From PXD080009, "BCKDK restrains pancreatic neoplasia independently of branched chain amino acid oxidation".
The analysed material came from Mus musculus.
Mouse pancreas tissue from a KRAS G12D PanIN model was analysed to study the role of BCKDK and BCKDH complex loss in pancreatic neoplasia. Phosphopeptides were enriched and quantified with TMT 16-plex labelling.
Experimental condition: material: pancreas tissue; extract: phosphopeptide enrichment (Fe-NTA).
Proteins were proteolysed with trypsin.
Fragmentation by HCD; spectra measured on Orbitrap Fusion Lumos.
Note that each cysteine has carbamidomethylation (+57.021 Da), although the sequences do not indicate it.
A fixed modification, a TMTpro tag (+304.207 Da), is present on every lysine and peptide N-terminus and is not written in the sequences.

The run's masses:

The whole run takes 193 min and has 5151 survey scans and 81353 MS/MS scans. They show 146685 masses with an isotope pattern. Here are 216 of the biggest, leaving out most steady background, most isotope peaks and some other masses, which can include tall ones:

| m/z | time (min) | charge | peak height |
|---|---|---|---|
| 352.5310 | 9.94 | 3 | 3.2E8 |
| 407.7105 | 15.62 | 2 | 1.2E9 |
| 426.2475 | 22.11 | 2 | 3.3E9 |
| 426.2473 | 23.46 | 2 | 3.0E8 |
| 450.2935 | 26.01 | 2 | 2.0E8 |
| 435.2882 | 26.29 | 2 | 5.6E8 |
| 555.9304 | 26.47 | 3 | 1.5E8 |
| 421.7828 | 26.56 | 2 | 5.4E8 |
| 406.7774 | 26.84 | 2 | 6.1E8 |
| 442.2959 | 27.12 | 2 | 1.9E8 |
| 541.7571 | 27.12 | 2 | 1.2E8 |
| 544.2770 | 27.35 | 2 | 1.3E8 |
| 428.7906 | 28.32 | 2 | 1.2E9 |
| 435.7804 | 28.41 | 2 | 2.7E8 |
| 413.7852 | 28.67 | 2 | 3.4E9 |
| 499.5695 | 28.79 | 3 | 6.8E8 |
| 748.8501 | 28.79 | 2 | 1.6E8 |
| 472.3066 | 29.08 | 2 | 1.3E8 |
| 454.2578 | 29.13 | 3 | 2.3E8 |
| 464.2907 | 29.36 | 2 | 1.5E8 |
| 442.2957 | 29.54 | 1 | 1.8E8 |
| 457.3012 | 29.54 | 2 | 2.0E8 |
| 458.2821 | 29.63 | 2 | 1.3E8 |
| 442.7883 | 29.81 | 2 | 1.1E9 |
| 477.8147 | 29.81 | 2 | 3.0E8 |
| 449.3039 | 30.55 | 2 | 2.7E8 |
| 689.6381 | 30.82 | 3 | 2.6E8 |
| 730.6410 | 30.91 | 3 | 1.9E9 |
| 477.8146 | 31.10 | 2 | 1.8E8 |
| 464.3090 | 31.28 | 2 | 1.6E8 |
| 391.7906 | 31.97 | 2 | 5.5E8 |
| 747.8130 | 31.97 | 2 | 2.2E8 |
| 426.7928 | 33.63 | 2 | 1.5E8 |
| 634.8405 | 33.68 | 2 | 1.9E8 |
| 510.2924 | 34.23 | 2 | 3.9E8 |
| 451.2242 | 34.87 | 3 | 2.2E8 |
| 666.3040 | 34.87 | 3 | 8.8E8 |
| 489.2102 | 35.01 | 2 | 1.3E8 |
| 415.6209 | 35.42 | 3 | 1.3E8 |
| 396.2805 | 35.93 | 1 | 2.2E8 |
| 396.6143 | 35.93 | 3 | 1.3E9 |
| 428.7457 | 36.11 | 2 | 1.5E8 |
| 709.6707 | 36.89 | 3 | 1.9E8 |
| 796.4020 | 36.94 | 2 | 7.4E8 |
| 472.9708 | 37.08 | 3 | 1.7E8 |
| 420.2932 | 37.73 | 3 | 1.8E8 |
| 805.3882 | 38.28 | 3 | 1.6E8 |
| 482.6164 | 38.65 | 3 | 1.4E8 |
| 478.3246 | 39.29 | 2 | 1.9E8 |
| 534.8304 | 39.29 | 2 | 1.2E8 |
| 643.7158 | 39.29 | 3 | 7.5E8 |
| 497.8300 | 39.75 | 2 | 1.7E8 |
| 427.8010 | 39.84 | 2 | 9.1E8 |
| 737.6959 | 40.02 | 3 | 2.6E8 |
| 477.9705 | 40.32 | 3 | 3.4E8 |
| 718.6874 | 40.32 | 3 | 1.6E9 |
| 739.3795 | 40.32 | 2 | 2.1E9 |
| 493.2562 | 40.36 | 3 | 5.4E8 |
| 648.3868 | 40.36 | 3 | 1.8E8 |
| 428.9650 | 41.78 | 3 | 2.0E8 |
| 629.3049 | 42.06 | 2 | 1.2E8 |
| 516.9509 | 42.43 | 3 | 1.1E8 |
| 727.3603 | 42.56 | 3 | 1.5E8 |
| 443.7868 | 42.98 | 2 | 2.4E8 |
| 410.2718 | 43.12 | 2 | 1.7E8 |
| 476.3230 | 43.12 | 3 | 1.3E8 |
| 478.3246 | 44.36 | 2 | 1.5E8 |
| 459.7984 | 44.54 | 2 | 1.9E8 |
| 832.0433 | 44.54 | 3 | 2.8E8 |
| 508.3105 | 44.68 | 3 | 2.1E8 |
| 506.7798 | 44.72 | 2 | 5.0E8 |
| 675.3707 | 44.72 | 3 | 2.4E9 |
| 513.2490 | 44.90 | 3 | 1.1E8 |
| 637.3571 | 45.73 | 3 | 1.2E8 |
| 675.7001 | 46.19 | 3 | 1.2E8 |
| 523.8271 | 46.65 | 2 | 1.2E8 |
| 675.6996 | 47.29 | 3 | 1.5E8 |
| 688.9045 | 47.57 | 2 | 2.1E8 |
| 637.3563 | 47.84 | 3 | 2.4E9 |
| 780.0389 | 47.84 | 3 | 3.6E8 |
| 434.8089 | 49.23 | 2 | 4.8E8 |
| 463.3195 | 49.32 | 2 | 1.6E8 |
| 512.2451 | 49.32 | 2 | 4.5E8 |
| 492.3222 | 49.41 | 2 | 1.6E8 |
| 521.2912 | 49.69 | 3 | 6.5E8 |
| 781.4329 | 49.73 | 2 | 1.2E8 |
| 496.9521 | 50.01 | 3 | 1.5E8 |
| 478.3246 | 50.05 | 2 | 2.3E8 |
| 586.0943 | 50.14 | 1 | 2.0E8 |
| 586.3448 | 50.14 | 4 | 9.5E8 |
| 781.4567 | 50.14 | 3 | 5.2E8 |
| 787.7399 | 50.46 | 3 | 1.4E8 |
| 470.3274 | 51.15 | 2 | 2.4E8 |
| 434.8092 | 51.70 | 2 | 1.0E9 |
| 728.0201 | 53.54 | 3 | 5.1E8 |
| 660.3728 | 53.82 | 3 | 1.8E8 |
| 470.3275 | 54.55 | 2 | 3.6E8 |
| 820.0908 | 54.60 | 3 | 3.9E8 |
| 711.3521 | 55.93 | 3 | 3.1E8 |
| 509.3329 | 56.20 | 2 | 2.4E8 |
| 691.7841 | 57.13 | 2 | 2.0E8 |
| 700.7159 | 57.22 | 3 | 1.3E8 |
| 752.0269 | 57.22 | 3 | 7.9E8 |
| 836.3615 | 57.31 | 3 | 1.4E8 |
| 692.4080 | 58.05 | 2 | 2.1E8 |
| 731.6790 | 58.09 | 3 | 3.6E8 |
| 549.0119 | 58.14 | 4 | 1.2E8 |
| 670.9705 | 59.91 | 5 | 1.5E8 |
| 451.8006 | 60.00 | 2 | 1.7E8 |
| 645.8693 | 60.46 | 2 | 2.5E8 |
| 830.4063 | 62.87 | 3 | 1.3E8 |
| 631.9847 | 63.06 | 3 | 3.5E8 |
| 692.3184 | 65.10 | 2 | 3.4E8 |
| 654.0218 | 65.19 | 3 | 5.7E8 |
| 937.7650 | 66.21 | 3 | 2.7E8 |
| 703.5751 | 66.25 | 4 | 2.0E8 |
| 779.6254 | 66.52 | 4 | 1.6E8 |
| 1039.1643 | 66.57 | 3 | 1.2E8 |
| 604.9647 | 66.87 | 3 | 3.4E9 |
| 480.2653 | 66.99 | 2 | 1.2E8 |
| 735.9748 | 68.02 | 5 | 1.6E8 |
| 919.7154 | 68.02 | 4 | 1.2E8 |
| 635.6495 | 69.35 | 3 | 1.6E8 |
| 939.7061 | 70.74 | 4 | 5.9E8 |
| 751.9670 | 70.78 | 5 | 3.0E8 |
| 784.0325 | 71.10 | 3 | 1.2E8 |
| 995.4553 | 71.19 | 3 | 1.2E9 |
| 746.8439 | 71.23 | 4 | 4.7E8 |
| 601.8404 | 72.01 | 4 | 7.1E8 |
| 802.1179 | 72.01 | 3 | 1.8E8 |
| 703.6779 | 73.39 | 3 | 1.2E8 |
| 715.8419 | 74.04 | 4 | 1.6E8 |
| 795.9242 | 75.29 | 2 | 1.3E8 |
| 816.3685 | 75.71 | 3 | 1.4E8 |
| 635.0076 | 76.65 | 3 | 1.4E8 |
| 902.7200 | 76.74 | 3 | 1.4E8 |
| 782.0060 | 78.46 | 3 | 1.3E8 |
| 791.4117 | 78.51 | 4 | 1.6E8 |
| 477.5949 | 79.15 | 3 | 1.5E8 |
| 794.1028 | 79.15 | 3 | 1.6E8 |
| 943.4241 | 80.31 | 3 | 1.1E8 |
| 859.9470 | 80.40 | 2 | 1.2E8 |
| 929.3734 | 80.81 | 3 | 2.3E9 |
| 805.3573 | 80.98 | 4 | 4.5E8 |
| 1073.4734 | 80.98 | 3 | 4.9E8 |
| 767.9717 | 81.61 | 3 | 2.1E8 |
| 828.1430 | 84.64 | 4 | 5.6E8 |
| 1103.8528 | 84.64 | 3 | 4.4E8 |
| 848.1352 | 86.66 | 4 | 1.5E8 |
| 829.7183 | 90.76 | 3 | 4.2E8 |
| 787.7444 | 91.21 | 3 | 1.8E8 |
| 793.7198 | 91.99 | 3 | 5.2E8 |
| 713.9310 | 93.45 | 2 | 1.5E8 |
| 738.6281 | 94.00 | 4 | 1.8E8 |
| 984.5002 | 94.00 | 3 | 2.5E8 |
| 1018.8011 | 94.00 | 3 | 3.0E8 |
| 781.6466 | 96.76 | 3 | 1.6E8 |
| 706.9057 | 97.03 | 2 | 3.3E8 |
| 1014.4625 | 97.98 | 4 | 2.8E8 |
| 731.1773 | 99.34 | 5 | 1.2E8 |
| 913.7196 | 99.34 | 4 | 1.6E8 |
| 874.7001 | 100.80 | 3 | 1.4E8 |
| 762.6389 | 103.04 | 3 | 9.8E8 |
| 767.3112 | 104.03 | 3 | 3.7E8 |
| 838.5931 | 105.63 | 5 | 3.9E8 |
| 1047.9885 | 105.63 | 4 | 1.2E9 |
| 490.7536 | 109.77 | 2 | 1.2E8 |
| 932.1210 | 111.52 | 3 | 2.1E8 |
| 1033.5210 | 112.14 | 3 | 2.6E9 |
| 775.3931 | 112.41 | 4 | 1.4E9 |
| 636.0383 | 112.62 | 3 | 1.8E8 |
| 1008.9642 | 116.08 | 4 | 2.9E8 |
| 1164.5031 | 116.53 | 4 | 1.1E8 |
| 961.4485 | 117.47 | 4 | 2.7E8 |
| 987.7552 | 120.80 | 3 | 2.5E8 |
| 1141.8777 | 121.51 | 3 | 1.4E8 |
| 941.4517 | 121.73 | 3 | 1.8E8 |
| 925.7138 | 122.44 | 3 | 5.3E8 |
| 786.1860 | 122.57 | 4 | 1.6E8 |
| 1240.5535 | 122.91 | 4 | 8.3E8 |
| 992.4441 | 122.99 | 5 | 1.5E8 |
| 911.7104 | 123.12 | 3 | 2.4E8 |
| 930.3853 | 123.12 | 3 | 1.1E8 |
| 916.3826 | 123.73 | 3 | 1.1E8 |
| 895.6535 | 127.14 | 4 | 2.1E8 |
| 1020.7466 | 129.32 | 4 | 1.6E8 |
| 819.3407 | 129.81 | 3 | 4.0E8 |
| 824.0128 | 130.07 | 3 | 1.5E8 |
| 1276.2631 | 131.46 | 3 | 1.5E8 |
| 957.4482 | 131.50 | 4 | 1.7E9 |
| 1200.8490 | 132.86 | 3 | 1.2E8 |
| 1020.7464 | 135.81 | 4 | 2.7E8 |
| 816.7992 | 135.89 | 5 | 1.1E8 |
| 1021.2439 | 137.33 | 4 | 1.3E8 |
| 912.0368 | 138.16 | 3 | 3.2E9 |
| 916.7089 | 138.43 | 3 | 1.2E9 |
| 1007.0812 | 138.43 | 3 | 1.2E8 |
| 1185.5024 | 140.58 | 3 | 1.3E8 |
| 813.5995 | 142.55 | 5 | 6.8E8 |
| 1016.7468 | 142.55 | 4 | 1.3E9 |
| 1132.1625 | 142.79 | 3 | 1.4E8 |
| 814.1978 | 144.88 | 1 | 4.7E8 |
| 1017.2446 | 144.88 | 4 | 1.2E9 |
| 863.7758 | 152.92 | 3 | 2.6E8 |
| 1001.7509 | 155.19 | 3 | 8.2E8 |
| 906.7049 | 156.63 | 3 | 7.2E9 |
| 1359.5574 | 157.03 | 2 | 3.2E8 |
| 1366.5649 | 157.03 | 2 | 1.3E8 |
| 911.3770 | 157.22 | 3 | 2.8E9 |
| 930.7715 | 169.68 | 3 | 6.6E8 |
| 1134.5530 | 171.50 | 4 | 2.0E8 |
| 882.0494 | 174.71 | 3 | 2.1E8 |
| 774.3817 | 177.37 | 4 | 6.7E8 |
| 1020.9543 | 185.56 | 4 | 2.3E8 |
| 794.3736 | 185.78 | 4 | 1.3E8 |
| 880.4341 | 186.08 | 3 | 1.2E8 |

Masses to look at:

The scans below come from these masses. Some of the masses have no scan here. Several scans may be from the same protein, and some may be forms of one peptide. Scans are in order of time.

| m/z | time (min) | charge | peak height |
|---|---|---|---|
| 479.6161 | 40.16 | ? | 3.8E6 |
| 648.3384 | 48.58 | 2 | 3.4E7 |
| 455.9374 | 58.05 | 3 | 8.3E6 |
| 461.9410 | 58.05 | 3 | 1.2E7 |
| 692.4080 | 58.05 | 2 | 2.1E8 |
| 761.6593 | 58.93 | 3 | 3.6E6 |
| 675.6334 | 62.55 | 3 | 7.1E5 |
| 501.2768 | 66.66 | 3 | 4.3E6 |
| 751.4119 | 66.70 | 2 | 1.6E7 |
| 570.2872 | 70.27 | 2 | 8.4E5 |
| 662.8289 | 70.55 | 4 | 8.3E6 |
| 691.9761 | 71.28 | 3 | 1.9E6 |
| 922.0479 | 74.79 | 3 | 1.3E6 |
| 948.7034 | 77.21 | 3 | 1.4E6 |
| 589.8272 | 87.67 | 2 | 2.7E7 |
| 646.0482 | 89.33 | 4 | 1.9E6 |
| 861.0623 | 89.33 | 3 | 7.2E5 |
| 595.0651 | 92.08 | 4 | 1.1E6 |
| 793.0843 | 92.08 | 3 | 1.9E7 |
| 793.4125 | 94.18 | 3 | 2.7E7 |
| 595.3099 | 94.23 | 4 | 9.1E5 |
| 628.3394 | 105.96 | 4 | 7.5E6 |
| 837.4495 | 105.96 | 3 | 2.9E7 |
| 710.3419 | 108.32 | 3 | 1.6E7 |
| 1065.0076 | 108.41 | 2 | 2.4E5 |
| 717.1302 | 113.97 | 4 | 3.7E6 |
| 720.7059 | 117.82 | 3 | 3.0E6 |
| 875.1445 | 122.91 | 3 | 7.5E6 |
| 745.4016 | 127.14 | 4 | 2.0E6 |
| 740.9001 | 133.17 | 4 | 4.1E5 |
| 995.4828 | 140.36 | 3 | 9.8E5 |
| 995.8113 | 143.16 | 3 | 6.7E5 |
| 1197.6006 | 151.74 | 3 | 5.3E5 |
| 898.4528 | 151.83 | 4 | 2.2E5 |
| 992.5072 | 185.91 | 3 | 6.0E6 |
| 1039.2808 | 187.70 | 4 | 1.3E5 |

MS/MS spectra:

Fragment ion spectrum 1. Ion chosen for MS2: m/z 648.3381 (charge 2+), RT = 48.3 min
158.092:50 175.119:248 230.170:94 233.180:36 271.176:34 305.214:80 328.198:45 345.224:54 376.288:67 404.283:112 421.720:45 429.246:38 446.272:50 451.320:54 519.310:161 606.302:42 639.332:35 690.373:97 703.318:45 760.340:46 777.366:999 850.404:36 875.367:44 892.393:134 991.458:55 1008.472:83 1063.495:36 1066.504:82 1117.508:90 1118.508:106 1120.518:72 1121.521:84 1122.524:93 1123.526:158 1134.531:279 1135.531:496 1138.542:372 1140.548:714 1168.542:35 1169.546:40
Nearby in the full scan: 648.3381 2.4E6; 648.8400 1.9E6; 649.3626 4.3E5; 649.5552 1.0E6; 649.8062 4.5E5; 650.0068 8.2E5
Annotated peaks: 175.12 -> y1, 345.22 -> y3, 446.27 -> y4, 606.30 -> y5, 777.37 -> y7, 892.39 -> y8, 404.28 -> b1, 519.31 -> b2, 690.37 -> b4, 850.40 -> b5, 1008.47 -> b7, 158.09 -> y1-NH3, 271.18 -> y2-NH3, 328.20 -> y3-NH3, 429.25 -> y4-NH3, 703.32 -> y6-NH3, 760.34 -> y7-NH3, 875.37 -> y8-NH3, 376.29 -> a1, 639.33 -> precursor-H2O++, 305.21 -> tag ion
Match: VDGNCTGLR
Match confidence: 99%
Alternative assignments: none
Protein: Pancreatic alpha-amylase 2a5 (Amy2a5, P00688)

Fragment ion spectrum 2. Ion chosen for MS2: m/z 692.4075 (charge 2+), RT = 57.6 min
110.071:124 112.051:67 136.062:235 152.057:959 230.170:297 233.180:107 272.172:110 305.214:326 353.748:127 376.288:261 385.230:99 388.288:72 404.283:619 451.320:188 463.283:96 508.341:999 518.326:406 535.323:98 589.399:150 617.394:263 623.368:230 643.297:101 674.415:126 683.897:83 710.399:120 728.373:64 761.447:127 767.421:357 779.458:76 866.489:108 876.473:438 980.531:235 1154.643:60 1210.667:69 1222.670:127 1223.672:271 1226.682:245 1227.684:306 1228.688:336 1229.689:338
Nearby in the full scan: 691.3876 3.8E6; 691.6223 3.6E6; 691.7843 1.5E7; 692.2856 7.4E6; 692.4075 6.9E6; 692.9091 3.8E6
Annotated peaks: 451.32 -> y1, 508.34 -> y2, 623.37 -> y3, 710.40 -> y4, 767.42 -> y5, 866.49 -> y6, 980.53 -> y7, 404.28 -> b1, 518.33 -> b2, 617.39 -> b3, 674.42 -> b4, 761.45 -> b5, 876.47 -> b6, 376.29 -> a1, 589.40 -> a3, 683.90 -> precursor-NH3++, 305.21 -> tag ion
Match: VNVGSDGK
Match confidence: 99%
Alternative assignments: none
Protein: Pancreatic alpha-amylase 2a5 (Amy2a5, P00688)

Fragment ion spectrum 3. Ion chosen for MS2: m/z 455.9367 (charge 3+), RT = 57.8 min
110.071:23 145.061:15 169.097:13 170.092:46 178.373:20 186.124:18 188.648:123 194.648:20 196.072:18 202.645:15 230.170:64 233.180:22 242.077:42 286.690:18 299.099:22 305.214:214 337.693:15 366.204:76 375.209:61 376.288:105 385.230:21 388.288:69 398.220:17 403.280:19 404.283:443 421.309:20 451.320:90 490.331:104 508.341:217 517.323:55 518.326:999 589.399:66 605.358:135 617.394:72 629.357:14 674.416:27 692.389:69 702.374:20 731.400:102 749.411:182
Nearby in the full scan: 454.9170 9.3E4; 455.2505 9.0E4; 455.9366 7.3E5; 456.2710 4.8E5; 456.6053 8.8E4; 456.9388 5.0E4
Against scan 2, the neutral mass is about 18.01 Da lighter. Shared peaks include that scan's b1, b2, b3, b4, y1 and y2. Moved by the same mass: that scan's y3 to 605.36, y4 to 692.39, y5 to 749.41.
Annotated peaks: 451.32 -> y1, 508.34 -> y2, 605.36 -> y3, 692.39 -> y4, 749.41 -> y5, 375.21 -> y5++, 404.28 -> b1, 518.33 -> b2, 617.39 -> b3, 674.42 -> b4, 337.69 -> y4-H2O++, 731.40 -> y5-H2O, 366.20 -> y5-H2O++, 376.29 -> a1, 490.33 -> a2, 589.40 -> a3, 145.06 -> GS internal, 242.08 -> GSD[Dehydrated] internal, 299.10 -> GSD[Dehydrated]G internal, 305.21 -> tag ion
Match: VNVGSD[Dehydrated]GK
Match confidence: 60%
Alternative assignments: VNVGS[Dehydrated]DGK 30%
Protein: Pancreatic alpha-amylase 2a5 (Amy2a5, P00688)

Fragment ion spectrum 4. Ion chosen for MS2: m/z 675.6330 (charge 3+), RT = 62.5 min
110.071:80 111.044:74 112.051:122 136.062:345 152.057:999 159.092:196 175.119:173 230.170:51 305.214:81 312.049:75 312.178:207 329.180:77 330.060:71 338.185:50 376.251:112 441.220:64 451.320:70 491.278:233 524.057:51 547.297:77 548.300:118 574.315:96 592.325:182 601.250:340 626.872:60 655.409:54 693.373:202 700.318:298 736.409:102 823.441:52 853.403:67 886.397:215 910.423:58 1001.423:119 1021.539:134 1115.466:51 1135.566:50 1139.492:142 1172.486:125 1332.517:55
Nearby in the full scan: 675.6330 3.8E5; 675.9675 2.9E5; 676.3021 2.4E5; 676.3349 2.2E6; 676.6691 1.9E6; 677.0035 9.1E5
Annotated peaks: 175.12 -> y1, 312.18 -> y2, 441.22 -> y3, 601.25 -> y4, 700.32 -> y5, 886.40 -> y6, 1001.42 -> y7, 1115.47 -> y8, 1172.49 -> y9, 1332.52 -> y10, 376.25 -> b1, 491.28 -> b2, 592.33 -> b3, 693.37 -> b4, 853.40 -> b5, 910.42 -> b6, 1139.49 -> b8, 574.32 -> b3-H2O, 110.07 -> immonium H, 159.09 -> immonium W, 305.21 -> tag ion
Match: ADTTCGNDWVCEHR
Match confidence: 99%
Alternative assignments: none
Protein: Pancreatic alpha-amylase 2a5 (Amy2a5, P00688)

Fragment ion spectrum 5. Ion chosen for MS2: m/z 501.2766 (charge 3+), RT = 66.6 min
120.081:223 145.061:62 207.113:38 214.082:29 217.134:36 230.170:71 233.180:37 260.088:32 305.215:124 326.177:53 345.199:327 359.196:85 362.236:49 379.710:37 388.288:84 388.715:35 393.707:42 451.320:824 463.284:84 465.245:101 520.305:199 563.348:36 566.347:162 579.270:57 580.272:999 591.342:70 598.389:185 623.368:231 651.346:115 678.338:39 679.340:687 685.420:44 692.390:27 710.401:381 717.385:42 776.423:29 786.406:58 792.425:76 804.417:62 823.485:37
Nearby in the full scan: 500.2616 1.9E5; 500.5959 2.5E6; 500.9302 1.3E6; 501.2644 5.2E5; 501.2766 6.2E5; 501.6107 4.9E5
Annotated peaks: 451.32 -> y1, 566.35 -> y2, 623.37 -> y3, 710.40 -> y4, 823.49 -> y5, 465.25 -> b1, 580.27 -> b2, 679.34 -> b3, 792.43 -> b4, 692.39 -> y4-H2O, 651.35 -> a3, 145.06 -> SG internal, 260.09 -> SGD internal, 305.22 -> tag ion
Match: CDVISGDK
Match confidence: 99%
Alternative assignments: none
Protein: Pancreatic alpha-amylase 2a5 (Amy2a5, P00688) (or a close relative)

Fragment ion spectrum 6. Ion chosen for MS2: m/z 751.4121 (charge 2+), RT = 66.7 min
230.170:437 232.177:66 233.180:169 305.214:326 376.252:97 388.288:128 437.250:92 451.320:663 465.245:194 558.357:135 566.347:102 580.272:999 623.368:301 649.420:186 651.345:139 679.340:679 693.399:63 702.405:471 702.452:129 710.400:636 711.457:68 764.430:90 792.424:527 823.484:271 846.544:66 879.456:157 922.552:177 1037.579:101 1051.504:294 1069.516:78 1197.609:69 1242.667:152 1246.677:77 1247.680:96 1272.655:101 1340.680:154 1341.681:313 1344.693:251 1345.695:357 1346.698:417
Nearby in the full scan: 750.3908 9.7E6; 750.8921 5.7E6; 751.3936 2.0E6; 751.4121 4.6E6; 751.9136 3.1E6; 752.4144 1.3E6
The same neutral mass as scan 5, at another charge and at about the same time. Recurring here: that scan's b2, b3, b4, y1, y2, y3, y4 and y5.
Annotated peaks: 451.32 -> y1, 566.35 -> y2, 623.37 -> y3, 710.40 -> y4, 823.48 -> y5, 922.55 -> y6, 1037.58 -> y7, 465.25 -> b1, 580.27 -> b2, 679.34 -> b3, 792.42 -> b4, 879.46 -> b5, 1051.50 -> b7, 437.25 -> a1, 651.35 -> a3, 764.43 -> a4, 305.21 -> tag ion
Match: CDVISGDK
Match confidence: 99%
Alternative assignments: none
Protein: Pancreatic alpha-amylase 2a5 (Amy2a5, P00688) (or a close relative)

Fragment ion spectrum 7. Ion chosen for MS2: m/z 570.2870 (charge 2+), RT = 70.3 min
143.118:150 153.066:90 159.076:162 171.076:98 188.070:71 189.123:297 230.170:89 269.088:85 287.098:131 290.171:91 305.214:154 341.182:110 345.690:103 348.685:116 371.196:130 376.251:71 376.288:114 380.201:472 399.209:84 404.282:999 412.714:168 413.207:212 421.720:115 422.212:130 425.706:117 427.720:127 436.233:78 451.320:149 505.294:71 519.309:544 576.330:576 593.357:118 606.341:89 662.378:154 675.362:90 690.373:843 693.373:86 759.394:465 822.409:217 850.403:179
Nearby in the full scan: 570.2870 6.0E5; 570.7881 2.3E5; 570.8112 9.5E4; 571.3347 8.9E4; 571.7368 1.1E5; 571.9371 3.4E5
Annotated peaks: 189.12 -> y2, 290.17 -> y3, 404.28 -> b1, 519.31 -> b2, 576.33 -> b3, 690.37 -> b4, 850.40 -> b5, 376.29 -> a1, 662.38 -> a4, 822.41 -> a5, 159.08 -> TG internal, 287.10 -> DGN internal, 305.21 -> tag ion
Match: VDGNCTGL
Match confidence: 50%
Alternative assignments: VDGNCTGI 50%
Protein: Pancreatic alpha-amylase 2a5 (Amy2a5, P00688) (or a close relative)

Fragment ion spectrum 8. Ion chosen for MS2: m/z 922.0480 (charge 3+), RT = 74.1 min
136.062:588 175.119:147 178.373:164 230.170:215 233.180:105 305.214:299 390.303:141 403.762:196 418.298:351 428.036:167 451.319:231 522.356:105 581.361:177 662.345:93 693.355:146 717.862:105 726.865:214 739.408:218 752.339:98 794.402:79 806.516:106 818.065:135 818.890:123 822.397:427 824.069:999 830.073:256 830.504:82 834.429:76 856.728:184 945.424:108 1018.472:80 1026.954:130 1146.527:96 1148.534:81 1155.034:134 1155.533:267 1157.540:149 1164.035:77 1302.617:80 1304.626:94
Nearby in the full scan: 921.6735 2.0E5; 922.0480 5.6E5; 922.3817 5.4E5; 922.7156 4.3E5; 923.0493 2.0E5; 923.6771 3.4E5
Annotated peaks: 175.12 -> y1, 806.52 -> y4, 403.76 -> y4++, 662.35 -> y9++, 726.87 -> y10++, 418.30 -> b1, 581.36 -> b2, 717.86 -> y10-H2O++, 818.89 -> y12-H3PO4++, 390.30 -> a1, 305.21 -> tag ion
Match: IYS[Phospho]S[Phospho]DS[Phospho]DEGSEEDKAQR
Match confidence: 75%
Alternative assignments: IYS[Phospho]S[Phospho]DSDEGS[Phospho]EEDKAQR 10%; other 15%
Protein: RNA polymerase-associated protein LEO1 (Leo1, Q5XJE5)

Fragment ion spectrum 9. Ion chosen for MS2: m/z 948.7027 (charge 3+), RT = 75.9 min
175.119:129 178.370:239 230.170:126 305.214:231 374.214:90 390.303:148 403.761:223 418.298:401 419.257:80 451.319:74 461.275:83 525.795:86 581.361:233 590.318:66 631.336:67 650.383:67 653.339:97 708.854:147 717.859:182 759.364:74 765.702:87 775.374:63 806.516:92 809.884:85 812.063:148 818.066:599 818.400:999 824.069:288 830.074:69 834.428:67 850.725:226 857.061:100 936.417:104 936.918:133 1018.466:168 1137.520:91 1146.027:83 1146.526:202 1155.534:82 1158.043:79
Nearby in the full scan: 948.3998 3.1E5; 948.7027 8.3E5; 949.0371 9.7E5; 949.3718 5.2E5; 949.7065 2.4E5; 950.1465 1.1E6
Annotated peaks: 175.12 -> y1, 374.21 -> y3, 806.52 -> y4, 403.76 -> y4++, 461.28 -> y5++, 525.80 -> y6++, 590.32 -> y7++, 418.30 -> b1, 581.36 -> b2, 653.34 -> y9-H3PO4++, 717.86 -> y10-H3PO4++, 775.37 -> y11-H3PO4++, 650.38 -> b3-H3PO4, 390.30 -> a1, 305.21 -> tag ion
Match: IYS[Phospho]S[Phospho]DS[Phospho]DEGS[Phospho]EEDKAQR
Match confidence: 98%
Alternative assignments: none
Protein: RNA polymerase-associated protein LEO1 (Leo1, Q5XJE5)

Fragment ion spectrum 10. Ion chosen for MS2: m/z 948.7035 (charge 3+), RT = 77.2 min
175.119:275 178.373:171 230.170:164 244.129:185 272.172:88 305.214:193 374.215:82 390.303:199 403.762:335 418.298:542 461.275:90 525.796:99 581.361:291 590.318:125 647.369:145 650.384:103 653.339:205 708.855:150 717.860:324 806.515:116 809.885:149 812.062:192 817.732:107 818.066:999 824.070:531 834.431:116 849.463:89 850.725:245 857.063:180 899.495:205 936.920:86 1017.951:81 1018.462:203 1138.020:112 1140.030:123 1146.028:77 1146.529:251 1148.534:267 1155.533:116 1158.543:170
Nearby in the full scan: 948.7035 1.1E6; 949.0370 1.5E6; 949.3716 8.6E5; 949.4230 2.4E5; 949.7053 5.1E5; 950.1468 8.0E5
The same precursor as scan 9. The peaks in common include scan 9's b2, y1, y3, y4, y4++, y5++, y6++ and y7++.
Annotated peaks: 175.12 -> y1, 374.22 -> y3, 806.52 -> y4, 403.76 -> y4++, 461.28 -> y5++, 525.80 -> y6++, 590.32 -> y7++, 418.30 -> b1, 581.36 -> b2, 653.34 -> y9-H3PO4++, 717.86 -> y10-H3PO4++, 650.38 -> b3-H3PO4, 390.30 -> a1, 305.21 -> tag ion
Match: IYS[Phospho]S[Phospho]DS[Phospho]DEGS[Phospho]EEDKAQR
Match confidence: 98%
Alternative assignments: none
Protein: RNA polymerase-associated protein LEO1 (Leo1, Q5XJE5)

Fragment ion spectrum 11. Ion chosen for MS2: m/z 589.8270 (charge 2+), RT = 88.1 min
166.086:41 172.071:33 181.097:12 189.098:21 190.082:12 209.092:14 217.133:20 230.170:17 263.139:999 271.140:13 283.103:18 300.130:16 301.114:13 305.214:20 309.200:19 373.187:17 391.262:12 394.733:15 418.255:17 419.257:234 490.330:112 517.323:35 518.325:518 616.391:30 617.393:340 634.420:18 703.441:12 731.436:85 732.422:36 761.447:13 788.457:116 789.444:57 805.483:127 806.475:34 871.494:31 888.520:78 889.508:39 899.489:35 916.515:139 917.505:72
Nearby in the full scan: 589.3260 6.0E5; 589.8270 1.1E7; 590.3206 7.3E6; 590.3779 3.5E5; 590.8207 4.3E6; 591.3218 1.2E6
Annotated peaks: 166.09 -> y1, 263.14 -> y2, 419.26 -> b1, 518.33 -> b2, 617.39 -> b3, 731.44 -> b4, 788.46 -> b5, 916.52 -> b6, 373.19 -> y3-H2O, 899.49 -> b6-NH3, 391.26 -> a1, 490.33 -> a2, 703.44 -> a4, 888.52 -> a6, 172.07 -> NG internal, 271.14 -> VNG internal, 300.13 -> NGQ internal, 305.21 -> tag ion
Match: NVVNGQPF
Match confidence: 99%
Alternative assignments: none
Protein: Pancreatic alpha-amylase 2a5 (Amy2a5, P00688) (or a close relative)

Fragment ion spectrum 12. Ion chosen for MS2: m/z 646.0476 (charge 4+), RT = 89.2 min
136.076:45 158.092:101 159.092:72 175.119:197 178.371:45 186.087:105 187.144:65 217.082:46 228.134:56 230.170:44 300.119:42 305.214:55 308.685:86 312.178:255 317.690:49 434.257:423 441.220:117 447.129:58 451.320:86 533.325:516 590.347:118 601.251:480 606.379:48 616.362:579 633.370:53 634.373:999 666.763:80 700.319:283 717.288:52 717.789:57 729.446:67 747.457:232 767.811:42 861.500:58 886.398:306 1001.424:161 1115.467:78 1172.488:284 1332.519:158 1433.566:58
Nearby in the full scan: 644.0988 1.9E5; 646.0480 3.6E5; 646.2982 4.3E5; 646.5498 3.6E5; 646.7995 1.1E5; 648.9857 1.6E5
Against scan 4, this peptide measures about 556.28 Da heavier. Shared peaks include scan 4's y3, y4, y5, y6, y7, y8, y9 and y10.
Annotated peaks: 175.12 -> y1, 312.18 -> y2, 441.22 -> y3, 601.25 -> y4, 700.32 -> y5, 886.40 -> y6, 1001.42 -> y7, 1115.47 -> y8, 1172.49 -> y9, 1332.52 -> y10, 666.76 -> y10++, 1433.57 -> y11, 717.29 -> y11++, 767.81 -> y12++, 434.26 -> b1, 533.33 -> b2, 634.37 -> b3, 747.46 -> b4, 861.50 -> b5, 158.09 -> y1-NH3, 616.36 -> b3-H2O, 729.45 -> b4-H2O, 606.38 -> a3, 186.09 -> NA internal, 217.08 -> DT internal, 228.13 -> IN internal, 447.13 -> CGND internal, 159.09 -> immonium W, 305.21 -> tag ion, 717.79 -> y11++ isotope
Match: EVTINADTTCGNDWVCEHR
Match confidence: 99%
Alternative assignments: none
Protein: Pancreatic alpha-amylase 2a5 (Amy2a5, P00688)

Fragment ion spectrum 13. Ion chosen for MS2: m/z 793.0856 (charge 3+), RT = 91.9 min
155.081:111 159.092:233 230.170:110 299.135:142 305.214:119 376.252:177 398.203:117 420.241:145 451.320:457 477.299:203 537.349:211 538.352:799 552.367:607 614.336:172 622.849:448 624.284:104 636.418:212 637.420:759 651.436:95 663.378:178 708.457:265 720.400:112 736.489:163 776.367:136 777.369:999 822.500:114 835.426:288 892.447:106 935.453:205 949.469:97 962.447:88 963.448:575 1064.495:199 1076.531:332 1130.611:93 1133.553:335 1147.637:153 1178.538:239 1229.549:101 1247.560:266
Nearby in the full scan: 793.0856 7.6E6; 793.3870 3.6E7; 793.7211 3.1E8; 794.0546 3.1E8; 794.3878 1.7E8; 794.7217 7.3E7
Annotated peaks: 451.32 -> y1, 552.37 -> y2, 651.44 -> y3, 708.46 -> y4, 822.50 -> y5, 1147.64 -> y8, 622.85 -> y9++, 420.24 -> b1, 777.37 -> b4, 963.45 -> b5, 1076.53 -> b6, 1133.55 -> b7, 1130.61 -> y8-NH3, 614.34 -> y9-NH3++, 935.45 -> a5, 155.08 -> GP internal, 159.09 -> immonium W, 305.21 -> tag ion
Match: DQNDWIGPPNNNGVTK
Match confidence: 99%
Alternative assignments: none
Protein: Pancreatic alpha-amylase 2a5 (Amy2a5, P00688)

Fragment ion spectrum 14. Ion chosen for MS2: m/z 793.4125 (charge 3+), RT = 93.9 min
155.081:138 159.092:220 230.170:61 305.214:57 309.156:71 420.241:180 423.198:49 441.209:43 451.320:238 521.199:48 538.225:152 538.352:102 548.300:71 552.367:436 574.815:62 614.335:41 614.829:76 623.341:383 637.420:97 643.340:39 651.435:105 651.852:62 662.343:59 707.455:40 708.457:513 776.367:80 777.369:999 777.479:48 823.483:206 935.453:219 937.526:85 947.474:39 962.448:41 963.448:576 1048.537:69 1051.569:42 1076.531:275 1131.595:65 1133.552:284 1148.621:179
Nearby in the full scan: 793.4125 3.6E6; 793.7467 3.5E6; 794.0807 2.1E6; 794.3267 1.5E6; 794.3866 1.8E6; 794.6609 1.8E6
Compared with scan 13, this peptide measures about 0.98 Da heavier. The peaks in common include scan 13's b4, b5, b6, b7, y1, y2, y3 and y4. Shifted by that mass, divided by the ion's charge: that scan's y5 to 823.48, y8 to 1148.62, y9++ to 623.34.
Annotated peaks: 451.32 -> y1, 552.37 -> y2, 651.44 -> y3, 708.46 -> y4, 823.48 -> y5, 937.53 -> y6, 1051.57 -> y7, 1148.62 -> y8, 574.82 -> y8++, 623.34 -> y9++, 651.85 -> y10++, 420.24 -> b1, 548.30 -> b2, 662.34 -> b3, 777.37 -> b4, 963.45 -> b5, 1076.53 -> b6, 1133.55 -> b7, 1131.60 -> y8-NH3, 614.34 -> y9-H2O++, 614.83 -> y9-NH3++, 643.34 -> y10-NH3++, 935.45 -> a5, 1048.54 -> a6, 155.08 -> GP internal, 309.16 -> PPN internal, 423.20 -> PPNN internal, 538.23 -> PPNNN[Deamidated] internal, 159.09 -> immonium W, 305.21 -> tag ion
Match: DQNDWIGPPNNN[Deamidated]GVTK
Match confidence: 99%
Alternative assignments: none
Protein: Pancreatic alpha-amylase 2a5 (Amy2a5, P00688)

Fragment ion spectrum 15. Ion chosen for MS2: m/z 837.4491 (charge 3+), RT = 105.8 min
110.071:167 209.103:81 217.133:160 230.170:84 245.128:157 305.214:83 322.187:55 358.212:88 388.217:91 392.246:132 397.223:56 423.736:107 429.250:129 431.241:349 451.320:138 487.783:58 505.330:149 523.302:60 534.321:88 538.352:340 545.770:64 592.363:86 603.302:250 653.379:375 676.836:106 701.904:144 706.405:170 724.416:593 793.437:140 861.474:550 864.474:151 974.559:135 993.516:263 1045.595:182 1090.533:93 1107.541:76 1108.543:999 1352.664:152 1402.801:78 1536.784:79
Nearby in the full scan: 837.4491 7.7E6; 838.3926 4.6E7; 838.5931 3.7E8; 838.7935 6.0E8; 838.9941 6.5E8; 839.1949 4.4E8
Annotated peaks: 451.32 -> y1, 538.35 -> y2, 653.38 -> y3, 724.42 -> y4, 861.47 -> y5, 431.24 -> y5++, 974.56 -> y6, 487.78 -> y6++, 1045.60 -> y7, 523.30 -> y7++, 1402.80 -> y10, 701.90 -> y10++, 392.25 -> b1, 505.33 -> b2, 592.36 -> b3, 706.41 -> b4, 793.44 -> b5, 864.47 -> b6, 993.52 -> b7, 1108.54 -> b8, 1352.66 -> b10, 1536.78 -> b12, 1090.53 -> b8-H2O, 209.10 -> HA internal, 217.13 -> PF-CO internal, 245.13 -> PF internal, 322.19 -> AIH internal, 358.21 -> PFI internal, 429.25 -> PFIA internal, 110.07 -> immonium H, 305.21 -> tag ion
Match: SISNSAEDPFIAIHADSK
Match confidence: 99%
Alternative assignments: none
Protein: Pancreatic alpha-amylase 2a5 (Amy2a5, P00688)

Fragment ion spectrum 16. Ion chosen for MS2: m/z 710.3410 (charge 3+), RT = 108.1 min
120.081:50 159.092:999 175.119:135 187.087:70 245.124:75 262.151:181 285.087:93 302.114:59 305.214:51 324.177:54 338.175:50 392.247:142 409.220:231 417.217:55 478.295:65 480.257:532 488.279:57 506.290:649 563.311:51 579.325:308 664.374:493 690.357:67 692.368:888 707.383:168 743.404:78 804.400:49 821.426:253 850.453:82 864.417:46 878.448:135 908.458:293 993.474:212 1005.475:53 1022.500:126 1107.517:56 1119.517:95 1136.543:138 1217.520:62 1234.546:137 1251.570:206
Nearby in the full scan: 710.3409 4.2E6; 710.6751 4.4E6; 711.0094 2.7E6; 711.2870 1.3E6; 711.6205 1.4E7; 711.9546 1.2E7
Annotated peaks: 175.12 -> y1, 262.15 -> y2, 409.22 -> y3, 480.26 -> y4, 579.33 -> y5, 707.38 -> y6, 821.43 -> y7, 908.46 -> y8, 1022.50 -> y9, 1136.54 -> y10, 1251.57 -> y11, 392.25 -> b1, 506.29 -> b2, 692.37 -> b3, 878.45 -> b4, 993.47 -> b5, 1107.52 -> b6, 245.12 -> y2-NH3, 690.36 -> y6-NH3, 804.40 -> y7-NH3, 1005.48 -> y9-NH3, 1119.52 -> y10-NH3, 1234.55 -> y11-NH3, 488.28 -> b2-H2O, 478.30 -> a2, 664.37 -> a3, 850.45 -> a4, 302.11 -> WD internal, 120.08 -> immonium F, 159.09 -> immonium W, 305.21 -> tag ion
Match: SNWWDNNSNQVAFSR
Match confidence: 99%
Alternative assignments: none
Protein: Pancreatic alpha-amylase 2a5 (Amy2a5, P00688)

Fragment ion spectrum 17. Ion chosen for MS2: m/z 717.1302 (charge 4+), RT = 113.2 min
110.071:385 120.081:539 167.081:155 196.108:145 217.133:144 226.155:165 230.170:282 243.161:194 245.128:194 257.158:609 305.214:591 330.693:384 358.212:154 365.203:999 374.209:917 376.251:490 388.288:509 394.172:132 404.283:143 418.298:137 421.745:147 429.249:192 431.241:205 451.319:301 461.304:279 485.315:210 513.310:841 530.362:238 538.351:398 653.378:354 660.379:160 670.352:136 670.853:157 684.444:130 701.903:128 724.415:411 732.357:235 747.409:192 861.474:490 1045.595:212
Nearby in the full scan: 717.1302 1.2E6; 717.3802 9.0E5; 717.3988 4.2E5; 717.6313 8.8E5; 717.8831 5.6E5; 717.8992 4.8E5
Compared with scan 15, the neutral mass is about 355.17 Da heavier. Shared peaks include scan 15's y1, y2, y3, y4, y5, y5++, y7 and y10++. Moved by the same mass: that scan's b1 to 747.41 (b4 here).
Annotated peaks: 451.32 -> y1, 538.35 -> y2, 653.38 -> y3, 724.42 -> y4, 861.47 -> y5, 431.24 -> y5++, 1045.60 -> y7, 701.90 -> y10++, 376.25 -> b1, 513.31 -> b2, 257.16 -> b2++, 660.38 -> b3, 330.69 -> b3++, 747.41 -> b4, 374.21 -> b4++, 732.36 -> b11++, 365.20 -> b4-H2O++, 421.75 -> b5-H2O++, 485.32 -> a2, 217.13 -> PF-CO internal, 245.13 -> PF internal, 358.21 -> PFI internal, 429.25 -> PFIA internal, 110.07 -> immonium H, 120.08 -> immonium F, 305.21 -> tag ion
Match: AHFSISNSAEDPFIAIHADSK
Match confidence: 99%
Alternative assignments: none
Protein: Pancreatic alpha-amylase 2a5 (Amy2a5, P00688)

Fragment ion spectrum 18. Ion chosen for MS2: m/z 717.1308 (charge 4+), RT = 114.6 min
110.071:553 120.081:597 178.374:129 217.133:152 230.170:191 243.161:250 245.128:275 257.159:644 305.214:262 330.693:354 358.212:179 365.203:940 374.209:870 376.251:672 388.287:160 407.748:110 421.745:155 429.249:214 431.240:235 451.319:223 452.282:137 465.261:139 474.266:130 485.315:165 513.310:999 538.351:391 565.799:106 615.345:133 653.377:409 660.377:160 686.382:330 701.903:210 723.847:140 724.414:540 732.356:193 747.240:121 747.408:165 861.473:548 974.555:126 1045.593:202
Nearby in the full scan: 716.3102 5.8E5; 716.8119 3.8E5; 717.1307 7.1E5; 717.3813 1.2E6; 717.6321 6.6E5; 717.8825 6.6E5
The same precursor as scan 17. Shared peaks include scan 17's y1, y2, y3, y4, y5, y5++, y7 and y10++.
Annotated peaks: 451.32 -> y1, 538.35 -> y2, 653.38 -> y3, 724.41 -> y4, 861.47 -> y5, 431.24 -> y5++, 974.56 -> y6, 1045.59 -> y7, 701.90 -> y10++, 376.25 -> b1, 513.31 -> b2, 257.16 -> b2++, 660.38 -> b3, 330.69 -> b3++, 747.41 -> b4, 374.21 -> b4++, 474.27 -> b6++, 732.36 -> b11++, 365.20 -> b4-H2O++, 421.75 -> b5-H2O++, 465.26 -> b6-H2O++, 565.80 -> b8-H2O++, 723.85 -> b11-NH3++, 485.32 -> a2, 217.13 -> PF-CO internal, 245.13 -> PF internal, 358.21 -> PFI internal, 429.25 -> PFIA internal, 110.07 -> immonium H, 120.08 -> immonium F, 305.21 -> tag ion
Match: AHFSISNSAEDPFIAIHADSK
Match confidence: 99%
Alternative assignments: none
Protein: Pancreatic alpha-amylase 2a5 (Amy2a5, P00688)

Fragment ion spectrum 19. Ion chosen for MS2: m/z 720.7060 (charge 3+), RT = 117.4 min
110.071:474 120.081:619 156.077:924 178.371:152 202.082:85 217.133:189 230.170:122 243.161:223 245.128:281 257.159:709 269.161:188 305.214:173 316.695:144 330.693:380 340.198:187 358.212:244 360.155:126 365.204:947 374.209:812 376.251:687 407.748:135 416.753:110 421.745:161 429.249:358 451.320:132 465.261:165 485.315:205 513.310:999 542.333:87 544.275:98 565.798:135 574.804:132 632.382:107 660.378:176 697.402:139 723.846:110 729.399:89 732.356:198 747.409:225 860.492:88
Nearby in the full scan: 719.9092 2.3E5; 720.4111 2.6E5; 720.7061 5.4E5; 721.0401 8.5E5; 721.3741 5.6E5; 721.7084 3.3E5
Compared with scan 17, this peptide measures about 705.40 Da lighter. The peaks in common include that scan's b1, b2, b2++, b3, b3++, b4, b4++ and b11++. Moved by the same mass: scan 17's y5 to 156.08 (y1 here), y7 to 340.20 (y3 here).
Annotated peaks: 156.08 -> y1, 269.16 -> y2, 340.20 -> y3, 697.40 -> y6, 376.25 -> b1, 513.31 -> b2, 257.16 -> b2++, 660.38 -> b3, 330.69 -> b3++, 747.41 -> b4, 374.21 -> b4++, 860.49 -> b5, 574.80 -> b8++, 732.36 -> b11++, 729.40 -> b4-H2O, 365.20 -> b4-H2O++, 421.75 -> b5-H2O++, 465.26 -> b6-H2O++, 565.80 -> b8-H2O++, 723.85 -> b11-NH3++, 485.32 -> a2, 632.38 -> a3, 202.08 -> SN internal, 217.13 -> PF-CO internal, 245.13 -> PF internal, 358.21 -> PFI internal, 360.16 -> DPF internal, 429.25 -> PFIA internal, 542.33 -> PFIAI internal, 110.07 -> immonium H, 120.08 -> immonium F, 305.21 -> tag ion
Match: AHFSISNSAEDPFIAIH
Match confidence: 99%
Alternative assignments: none
Protein: Pancreatic alpha-amylase 2a5 (Amy2a5, P00688) (or a close relative)

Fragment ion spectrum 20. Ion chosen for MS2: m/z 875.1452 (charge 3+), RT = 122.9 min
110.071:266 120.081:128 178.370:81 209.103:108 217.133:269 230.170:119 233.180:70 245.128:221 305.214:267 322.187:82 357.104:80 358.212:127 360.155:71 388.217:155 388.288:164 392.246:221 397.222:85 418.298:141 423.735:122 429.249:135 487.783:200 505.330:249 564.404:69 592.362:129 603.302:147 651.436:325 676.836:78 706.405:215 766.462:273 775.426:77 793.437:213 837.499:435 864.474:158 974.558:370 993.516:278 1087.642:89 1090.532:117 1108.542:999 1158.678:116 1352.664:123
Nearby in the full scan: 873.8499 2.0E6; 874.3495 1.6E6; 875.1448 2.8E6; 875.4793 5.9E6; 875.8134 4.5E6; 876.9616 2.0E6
Relative to scan 15, the neutral mass is about 113.09 Da heavier. The peaks in common include that scan's b2, b3, b4, b5, b6, b7, b8 and b10. Moved by the same mass: scan 15's y1 to 564.40 (y2 here), y2 to 651.44 (y3 here), y3 to 766.46 (y4 here), y4 to 837.50 (y5 here), y5 to 974.56 (y6 here).
Annotated peaks: 564.40 -> y2, 651.44 -> y3, 766.46 -> y4, 837.50 -> y5, 974.56 -> y6, 487.78 -> y6++, 1087.64 -> y7, 1158.68 -> y8, 392.25 -> b1, 505.33 -> b2, 592.36 -> b3, 706.41 -> b4, 793.44 -> b5, 864.47 -> b6, 993.52 -> b7, 1108.54 -> b8, 1352.66 -> b10, 775.43 -> b5-H2O, 1090.53 -> b8-H2O, 209.10 -> HA internal, 217.13 -> PF-CO internal, 245.13 -> PF internal, 322.19 -> AIH internal, 358.21 -> PFI internal, 360.16 -> DPF internal, 429.25 -> PFIA internal, 110.07 -> immonium H, 120.08 -> immonium F, 305.21 -> tag ion
Match: SISNSAEDPFIAIHADSKL
Match confidence: 99%
Alternative assignments: none
Protein: Pancreatic alpha-amylase 2a5 (Amy2a5, P00688)

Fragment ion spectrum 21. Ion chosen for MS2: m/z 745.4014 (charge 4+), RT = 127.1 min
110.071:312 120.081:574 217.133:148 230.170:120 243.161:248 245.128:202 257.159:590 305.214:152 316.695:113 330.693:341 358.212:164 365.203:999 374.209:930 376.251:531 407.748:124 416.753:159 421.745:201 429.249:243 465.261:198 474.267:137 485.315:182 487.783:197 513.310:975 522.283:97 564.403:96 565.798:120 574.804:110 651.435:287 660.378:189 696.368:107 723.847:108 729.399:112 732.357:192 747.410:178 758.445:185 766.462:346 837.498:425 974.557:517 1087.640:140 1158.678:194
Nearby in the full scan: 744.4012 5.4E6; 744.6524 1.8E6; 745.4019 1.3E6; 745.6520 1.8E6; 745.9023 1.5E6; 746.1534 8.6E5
Against scan 18, the neutral mass is about 113.08 Da heavier. The peaks in common include scan 18's b2, b2++, b3, b3++, b4, b4++, b6++ and b11++. Shifted by that mass: that scan's y1 to 564.40 (y2 here), y2 to 651.44 (y3 here), y3 to 766.46 (y4 here), y4 to 837.50 (y5 here), y5 to 974.56 (y6 here).
Annotated peaks: 564.40 -> y2, 651.44 -> y3, 766.46 -> y4, 837.50 -> y5, 974.56 -> y6, 487.78 -> y6++, 1087.64 -> y7, 1158.68 -> y8, 758.45 -> y11++, 376.25 -> b1, 513.31 -> b2, 257.16 -> b2++, 660.38 -> b3, 330.69 -> b3++, 747.41 -> b4, 374.21 -> b4++, 474.27 -> b6++, 574.80 -> b8++, 732.36 -> b11++, 729.40 -> b4-H2O, 365.20 -> b4-H2O++, 421.75 -> b5-H2O++, 465.26 -> b6-H2O++, 522.28 -> b7-H2O++, 565.80 -> b8-H2O++, 723.85 -> b11-NH3++, 485.32 -> a2, 217.13 -> PF-CO internal, 245.13 -> PF internal, 358.21 -> PFI internal, 429.25 -> PFIA internal, 110.07 -> immonium H, 120.08 -> immonium F, 305.21 -> tag ion
Match: AHFSISNSAEDPFIAIHADSKL
Match confidence: 99%
Alternative assignments: none
Protein: Pancreatic alpha-amylase 2a5 (Amy2a5, P00688)

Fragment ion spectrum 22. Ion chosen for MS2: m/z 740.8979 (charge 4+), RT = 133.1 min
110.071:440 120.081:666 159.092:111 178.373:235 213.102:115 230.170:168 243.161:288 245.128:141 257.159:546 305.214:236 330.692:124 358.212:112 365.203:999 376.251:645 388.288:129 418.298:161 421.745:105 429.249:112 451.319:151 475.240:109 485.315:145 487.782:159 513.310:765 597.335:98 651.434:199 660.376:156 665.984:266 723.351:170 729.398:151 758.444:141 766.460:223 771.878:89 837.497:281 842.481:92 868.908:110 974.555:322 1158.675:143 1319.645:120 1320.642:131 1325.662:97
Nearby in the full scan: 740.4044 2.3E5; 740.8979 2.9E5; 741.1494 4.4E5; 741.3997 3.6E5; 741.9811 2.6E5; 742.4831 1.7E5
Against scan 21, the neutral mass is about 18.01 Da lighter. The peaks in common include scan 21's b3++, y3, y4, y5, y6, y6++, y8 and y11++. Shifted by that mass, divided by the ion's charge: that scan's b4 to 729.40, b4++ to 365.20, b11++ to 723.35.
Annotated peaks: 651.43 -> y3, 766.46 -> y4, 837.50 -> y5, 974.56 -> y6, 487.78 -> y6++, 1158.68 -> y8, 758.44 -> y11++, 376.25 -> b1, 513.31 -> b2, 257.16 -> b2++, 660.38 -> b3, 330.69 -> b3++, 729.40 -> b4, 365.20 -> b4++, 842.48 -> b5, 421.75 -> b5++, 723.35 -> b11++, 771.88 -> b12++, 485.32 -> a2, 245.13 -> PF internal, 358.21 -> PFI internal, 429.25 -> PFIA internal, 110.07 -> immonium H, 120.08 -> immonium F, 305.21 -> tag ion
Match: AHFS[Dehydrated]ISNSAEDPFIAIHADSKL
Match confidence: 90%
Alternative assignments: none
Protein: Pancreatic alpha-amylase 2a5 (Amy2a5, P00688)

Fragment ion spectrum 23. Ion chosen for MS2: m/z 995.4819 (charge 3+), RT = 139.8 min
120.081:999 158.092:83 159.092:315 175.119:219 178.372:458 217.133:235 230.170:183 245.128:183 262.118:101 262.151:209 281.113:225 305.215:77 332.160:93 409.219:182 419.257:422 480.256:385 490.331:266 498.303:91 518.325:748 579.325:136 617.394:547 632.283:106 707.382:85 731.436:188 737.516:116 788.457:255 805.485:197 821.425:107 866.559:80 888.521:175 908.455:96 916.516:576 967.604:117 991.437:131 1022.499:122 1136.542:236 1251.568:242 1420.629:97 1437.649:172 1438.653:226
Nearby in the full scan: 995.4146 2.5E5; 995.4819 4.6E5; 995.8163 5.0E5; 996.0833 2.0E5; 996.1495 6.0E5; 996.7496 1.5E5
Compared with scan 16, this peptide measures about 855.42 Da heavier. The peaks in common include scan 16's y4, y5, y6, y7, y8, y9, y10 and y11.
Annotated peaks: 175.12 -> y1, 262.15 -> y2, 409.22 -> y3, 480.26 -> y4, 579.33 -> y5, 707.38 -> y6, 821.43 -> y7, 908.46 -> y8, 1022.50 -> y9, 1136.54 -> y10, 1251.57 -> y11, 1437.65 -> y12, 419.26 -> b1, 518.33 -> b2, 617.39 -> b3, 731.44 -> b4, 788.46 -> b5, 916.52 -> b6, 158.09 -> y1-NH3, 1420.63 -> y12-NH3, 490.33 -> a2, 888.52 -> a6, 217.13 -> PF-CO internal, 245.13 -> PF internal, 332.16 -> PFS internal, 632.28 -> PFSNW internal, 120.08 -> immonium F, 159.09 -> immonium W, 305.22 -> tag ion, 1438.65 -> y12 isotope
Match: NVVNGQPFSNWWDNNSNQVAFSR
Match confidence: 99%
Alternative assignments: none
Protein: Pancreatic alpha-amylase 2a5 (Amy2a5, P00688)

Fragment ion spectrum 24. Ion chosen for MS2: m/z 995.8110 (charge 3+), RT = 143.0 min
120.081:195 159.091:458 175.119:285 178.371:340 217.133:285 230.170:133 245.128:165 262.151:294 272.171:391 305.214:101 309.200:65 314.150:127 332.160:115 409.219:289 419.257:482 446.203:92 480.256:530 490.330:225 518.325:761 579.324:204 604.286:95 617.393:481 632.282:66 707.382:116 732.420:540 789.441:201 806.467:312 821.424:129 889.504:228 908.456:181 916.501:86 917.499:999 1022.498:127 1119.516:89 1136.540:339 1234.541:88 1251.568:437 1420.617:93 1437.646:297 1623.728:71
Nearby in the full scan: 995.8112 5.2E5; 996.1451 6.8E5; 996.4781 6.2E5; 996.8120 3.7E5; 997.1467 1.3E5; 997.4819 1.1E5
Against scan 23, the neutral mass is about 0.99 Da heavier. Recurring here: that scan's y5, y6, y7, y8, y9, y10, y11 and y12. Moved by the same mass: that scan's b4 to 732.42, b5 to 789.44, b6 to 917.50.
Annotated peaks: 175.12 -> y1, 262.15 -> y2, 409.22 -> y3, 480.26 -> y4, 579.32 -> y5, 707.38 -> y6, 821.42 -> y7, 908.46 -> y8, 1022.50 -> y9, 1136.54 -> y10, 1251.57 -> y11, 1437.65 -> y12, 1623.73 -> y13, 1234.54 -> y21++, 419.26 -> b1, 518.33 -> b2, 617.39 -> b3, 732.42 -> b4, 789.44 -> b5, 917.50 -> b6, 1119.52 -> y10-NH3, 1420.62 -> y12-NH3, 490.33 -> a2, 889.50 -> a6, 217.13 -> PF-CO internal, 245.13 -> PF internal, 314.15 -> PFS-H2O internal, 332.16 -> PFS internal, 446.20 -> PFSN internal, 632.28 -> PFSNW internal, 120.08 -> immonium F, 159.09 -> immonium W, 305.21 -> tag ion
Match: NVVN[Deamidated]GQPFSNWWDNNSNQVAFSR
Match confidence: 99%
Alternative assignments: none
Protein: Pancreatic alpha-amylase 2a5 (Amy2a5, P00688)

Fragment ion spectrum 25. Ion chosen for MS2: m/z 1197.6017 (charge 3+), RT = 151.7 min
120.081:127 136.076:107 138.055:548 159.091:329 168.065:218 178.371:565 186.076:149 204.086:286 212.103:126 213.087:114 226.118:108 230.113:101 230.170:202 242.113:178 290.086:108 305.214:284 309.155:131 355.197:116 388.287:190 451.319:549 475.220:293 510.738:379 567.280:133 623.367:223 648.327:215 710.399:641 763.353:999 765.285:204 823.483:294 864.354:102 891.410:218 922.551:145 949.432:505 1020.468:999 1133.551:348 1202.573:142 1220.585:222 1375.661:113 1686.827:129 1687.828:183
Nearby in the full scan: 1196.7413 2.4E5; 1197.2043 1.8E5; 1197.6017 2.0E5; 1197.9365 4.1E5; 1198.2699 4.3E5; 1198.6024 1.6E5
Against scan 6, this peptide measures about 2088.97 Da heavier. Shared peaks include that scan's y1, y3, y4, y5 and y6.
Annotated peaks: 451.32 -> y1, 623.37 -> y3, 710.40 -> y4, 823.48 -> y5, 922.55 -> y6, 1686.83 -> y13, 648.33 -> b3, 763.35 -> b4, 949.43 -> b5, 1020.47 -> b6, 1133.55 -> b7, 1220.59 -> b8, 1202.57 -> b8-H2O, 212.10 -> QT-H2O internal, 226.12 -> PAG internal, 230.11 -> QT internal, 136.08 -> immonium Y, 159.09 -> immonium W, 305.21 -> tag ion, 1687.83 -> y13 isotope
Match: NNDDWALSATLQTGLPAGTYCDVISGDK
Match confidence: 90%
Alternative assignments: none
Protein: Pancreatic alpha-amylase 2a5 (Amy2a5, P00688)

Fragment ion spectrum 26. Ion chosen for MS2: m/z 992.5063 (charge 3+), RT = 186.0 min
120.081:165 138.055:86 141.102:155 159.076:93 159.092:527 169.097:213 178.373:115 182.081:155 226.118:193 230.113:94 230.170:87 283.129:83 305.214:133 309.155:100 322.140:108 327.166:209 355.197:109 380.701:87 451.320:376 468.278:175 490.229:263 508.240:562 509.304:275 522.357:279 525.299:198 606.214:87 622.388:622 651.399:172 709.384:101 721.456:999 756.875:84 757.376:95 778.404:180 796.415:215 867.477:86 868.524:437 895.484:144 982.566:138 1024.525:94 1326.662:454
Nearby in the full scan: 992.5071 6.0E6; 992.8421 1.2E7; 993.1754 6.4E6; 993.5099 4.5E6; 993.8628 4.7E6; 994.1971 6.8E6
Annotated peaks: 182.08 -> y1, 283.13 -> y2, 508.24 -> y5, 509.30 -> b2, 622.39 -> b3, 721.46 -> b4, 868.52 -> b5, 982.57 -> b6, 1326.66 -> b9, 322.14 -> y3-H2O, 490.23 -> y5-H2O, 141.10 -> PA-CO internal, 159.08 -> SA internal, 169.10 -> PA internal, 226.12 -> PAG internal, 230.11 -> QT internal, 327.17 -> PAGT internal, 120.08 -> immonium F, 159.09 -> immonium W, 305.21 -> tag ion
Match: GFIVFNNDDWALSATLQTGLPAGTY
Match confidence: 90%
Alternative assignments: none
Protein: Pancreatic alpha-amylase 2a5 (Amy2a5, P00688)

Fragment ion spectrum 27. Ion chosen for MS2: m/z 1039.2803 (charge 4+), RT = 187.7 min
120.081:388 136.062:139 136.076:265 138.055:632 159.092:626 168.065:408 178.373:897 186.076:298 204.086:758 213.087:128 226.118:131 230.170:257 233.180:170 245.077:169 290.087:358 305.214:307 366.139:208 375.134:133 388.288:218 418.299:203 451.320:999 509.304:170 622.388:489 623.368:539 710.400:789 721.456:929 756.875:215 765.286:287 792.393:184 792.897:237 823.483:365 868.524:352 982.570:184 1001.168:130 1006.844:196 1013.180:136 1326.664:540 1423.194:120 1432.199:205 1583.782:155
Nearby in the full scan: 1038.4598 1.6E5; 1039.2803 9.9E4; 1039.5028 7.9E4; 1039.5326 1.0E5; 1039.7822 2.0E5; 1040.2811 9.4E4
Compared with scan 25, this peptide measures about 563.31 Da heavier. The peaks in common include scan 25's y1, y3, y4 and y5. Shifted by that mass: that scan's b4 to 1326.66 (b9 here), b6 to 1583.78 (b11 here).
Annotated peaks: 451.32 -> y1, 623.37 -> y3, 710.40 -> y4, 823.48 -> y5, 509.30 -> b2, 622.39 -> b3, 721.46 -> b4, 868.52 -> b5, 982.57 -> b6, 1326.66 -> b9, 1583.78 -> b11, 226.12 -> PAG internal, 375.13 -> CDV internal, 120.08 -> immonium F, 136.08 -> immonium Y, 159.09 -> immonium W, 305.21 -> tag ion
Match: GFIVFNNDDWALSATLQTGLPAGTYCDVISGDK
Match confidence: 90%
Alternative assignments: none
Protein: Pancreatic alpha-amylase 2a5 (Amy2a5, P00688)

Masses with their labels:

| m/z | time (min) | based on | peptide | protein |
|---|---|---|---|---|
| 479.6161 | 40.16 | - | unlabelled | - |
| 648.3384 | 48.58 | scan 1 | VDGNCTGLR | Amy2a5 |
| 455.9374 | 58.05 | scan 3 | VNVGSD[Dehydrated]GK (site uncertain) | Amy2a5 |
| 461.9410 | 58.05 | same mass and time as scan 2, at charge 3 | VNVGSDGK | Amy2a5 |
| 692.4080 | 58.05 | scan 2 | VNVGSDGK | Amy2a5 |
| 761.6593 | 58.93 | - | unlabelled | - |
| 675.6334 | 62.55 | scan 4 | ADTTCGNDWVCEHR | Amy2a5 |
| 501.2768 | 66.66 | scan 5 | CDVISGDK | Amy2a5 (or a close relative) |
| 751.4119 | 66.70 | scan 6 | CDVISGDK | Amy2a5 (or a close relative) |
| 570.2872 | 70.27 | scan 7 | VDGNCTGL (I or L uncertain) | Amy2a5 (or a close relative) |
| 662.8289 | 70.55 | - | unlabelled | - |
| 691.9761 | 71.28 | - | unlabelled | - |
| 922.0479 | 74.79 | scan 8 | IYS[Phospho]S[Phospho]DS[Phospho]DEGSEEDKAQR (site uncertain) | Leo1 |
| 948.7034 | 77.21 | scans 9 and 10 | IYS[Phospho]S[Phospho]DS[Phospho]DEGS[Phospho]EEDKAQR | Leo1 |
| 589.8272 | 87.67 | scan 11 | NVVNGQPF | Amy2a5 (or a close relative) |
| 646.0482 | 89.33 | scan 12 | EVTINADTTCGNDWVCEHR | Amy2a5 |
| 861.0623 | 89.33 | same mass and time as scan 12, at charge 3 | EVTINADTTCGNDWVCEHR | Amy2a5 |
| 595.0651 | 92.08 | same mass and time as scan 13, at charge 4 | DQNDWIGPPNNNGVTK | Amy2a5 |
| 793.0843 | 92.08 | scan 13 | DQNDWIGPPNNNGVTK | Amy2a5 |
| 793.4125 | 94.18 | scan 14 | DQNDWIGPPNNN[Deamidated]GVTK | Amy2a5 |
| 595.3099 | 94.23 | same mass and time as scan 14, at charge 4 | DQNDWIGPPNNN[Deamidated]GVTK | Amy2a5 |
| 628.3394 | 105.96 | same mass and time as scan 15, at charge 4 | SISNSAEDPFIAIHADSK | Amy2a5 |
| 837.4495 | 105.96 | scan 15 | SISNSAEDPFIAIHADSK | Amy2a5 |
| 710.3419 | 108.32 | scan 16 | SNWWDNNSNQVAFSR | Amy2a5 |
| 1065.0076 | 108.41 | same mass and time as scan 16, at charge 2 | SNWWDNNSNQVAFSR | Amy2a5 |
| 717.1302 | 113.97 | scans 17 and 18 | AHFSISNSAEDPFIAIHADSK | Amy2a5 |
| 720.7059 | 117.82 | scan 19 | AHFSISNSAEDPFIAIH | Amy2a5 (or a close relative) |
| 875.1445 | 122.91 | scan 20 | SISNSAEDPFIAIHADSKL | Amy2a5 |
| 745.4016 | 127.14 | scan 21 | AHFSISNSAEDPFIAIHADSKL | Amy2a5 |
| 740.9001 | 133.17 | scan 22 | AHFS[Dehydrated]ISNSAEDPFIAIHADSKL | Amy2a5 |
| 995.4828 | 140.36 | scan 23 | NVVNGQPFSNWWDNNSNQVAFSR | Amy2a5 |
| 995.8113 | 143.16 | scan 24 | NVVN[Deamidated]GQPFSNWWDNNSNQVAFSR | Amy2a5 |
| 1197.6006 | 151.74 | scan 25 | NNDDWALSATLQTGLPAGTYCDVISGDK | Amy2a5 |
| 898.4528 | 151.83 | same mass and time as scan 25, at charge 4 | NNDDWALSATLQTGLPAGTYCDVISGDK | Amy2a5 |
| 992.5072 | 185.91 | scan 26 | GFIVFNNDDWALSATLQTGLPAGTY | Amy2a5 |
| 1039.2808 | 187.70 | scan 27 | GFIVFNNDDWALSATLQTGLPAGTYCDVISGDK | Amy2a5 |

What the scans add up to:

- Scans 1, 2, 3, 4, 5, 6, 7, 11, 12, 13, 14, 15, 16, 17, 18, 19, 20, 21, 22, 23, 24, 25, 26 and 27: 18 peptides of Pancreatic alpha-amylase 2a5 (Amy2a5, P00688). These scans cover residues 365-399, 411-433 and 437-508 of its 508 residues. 4 of the peptides could also come from a close relative.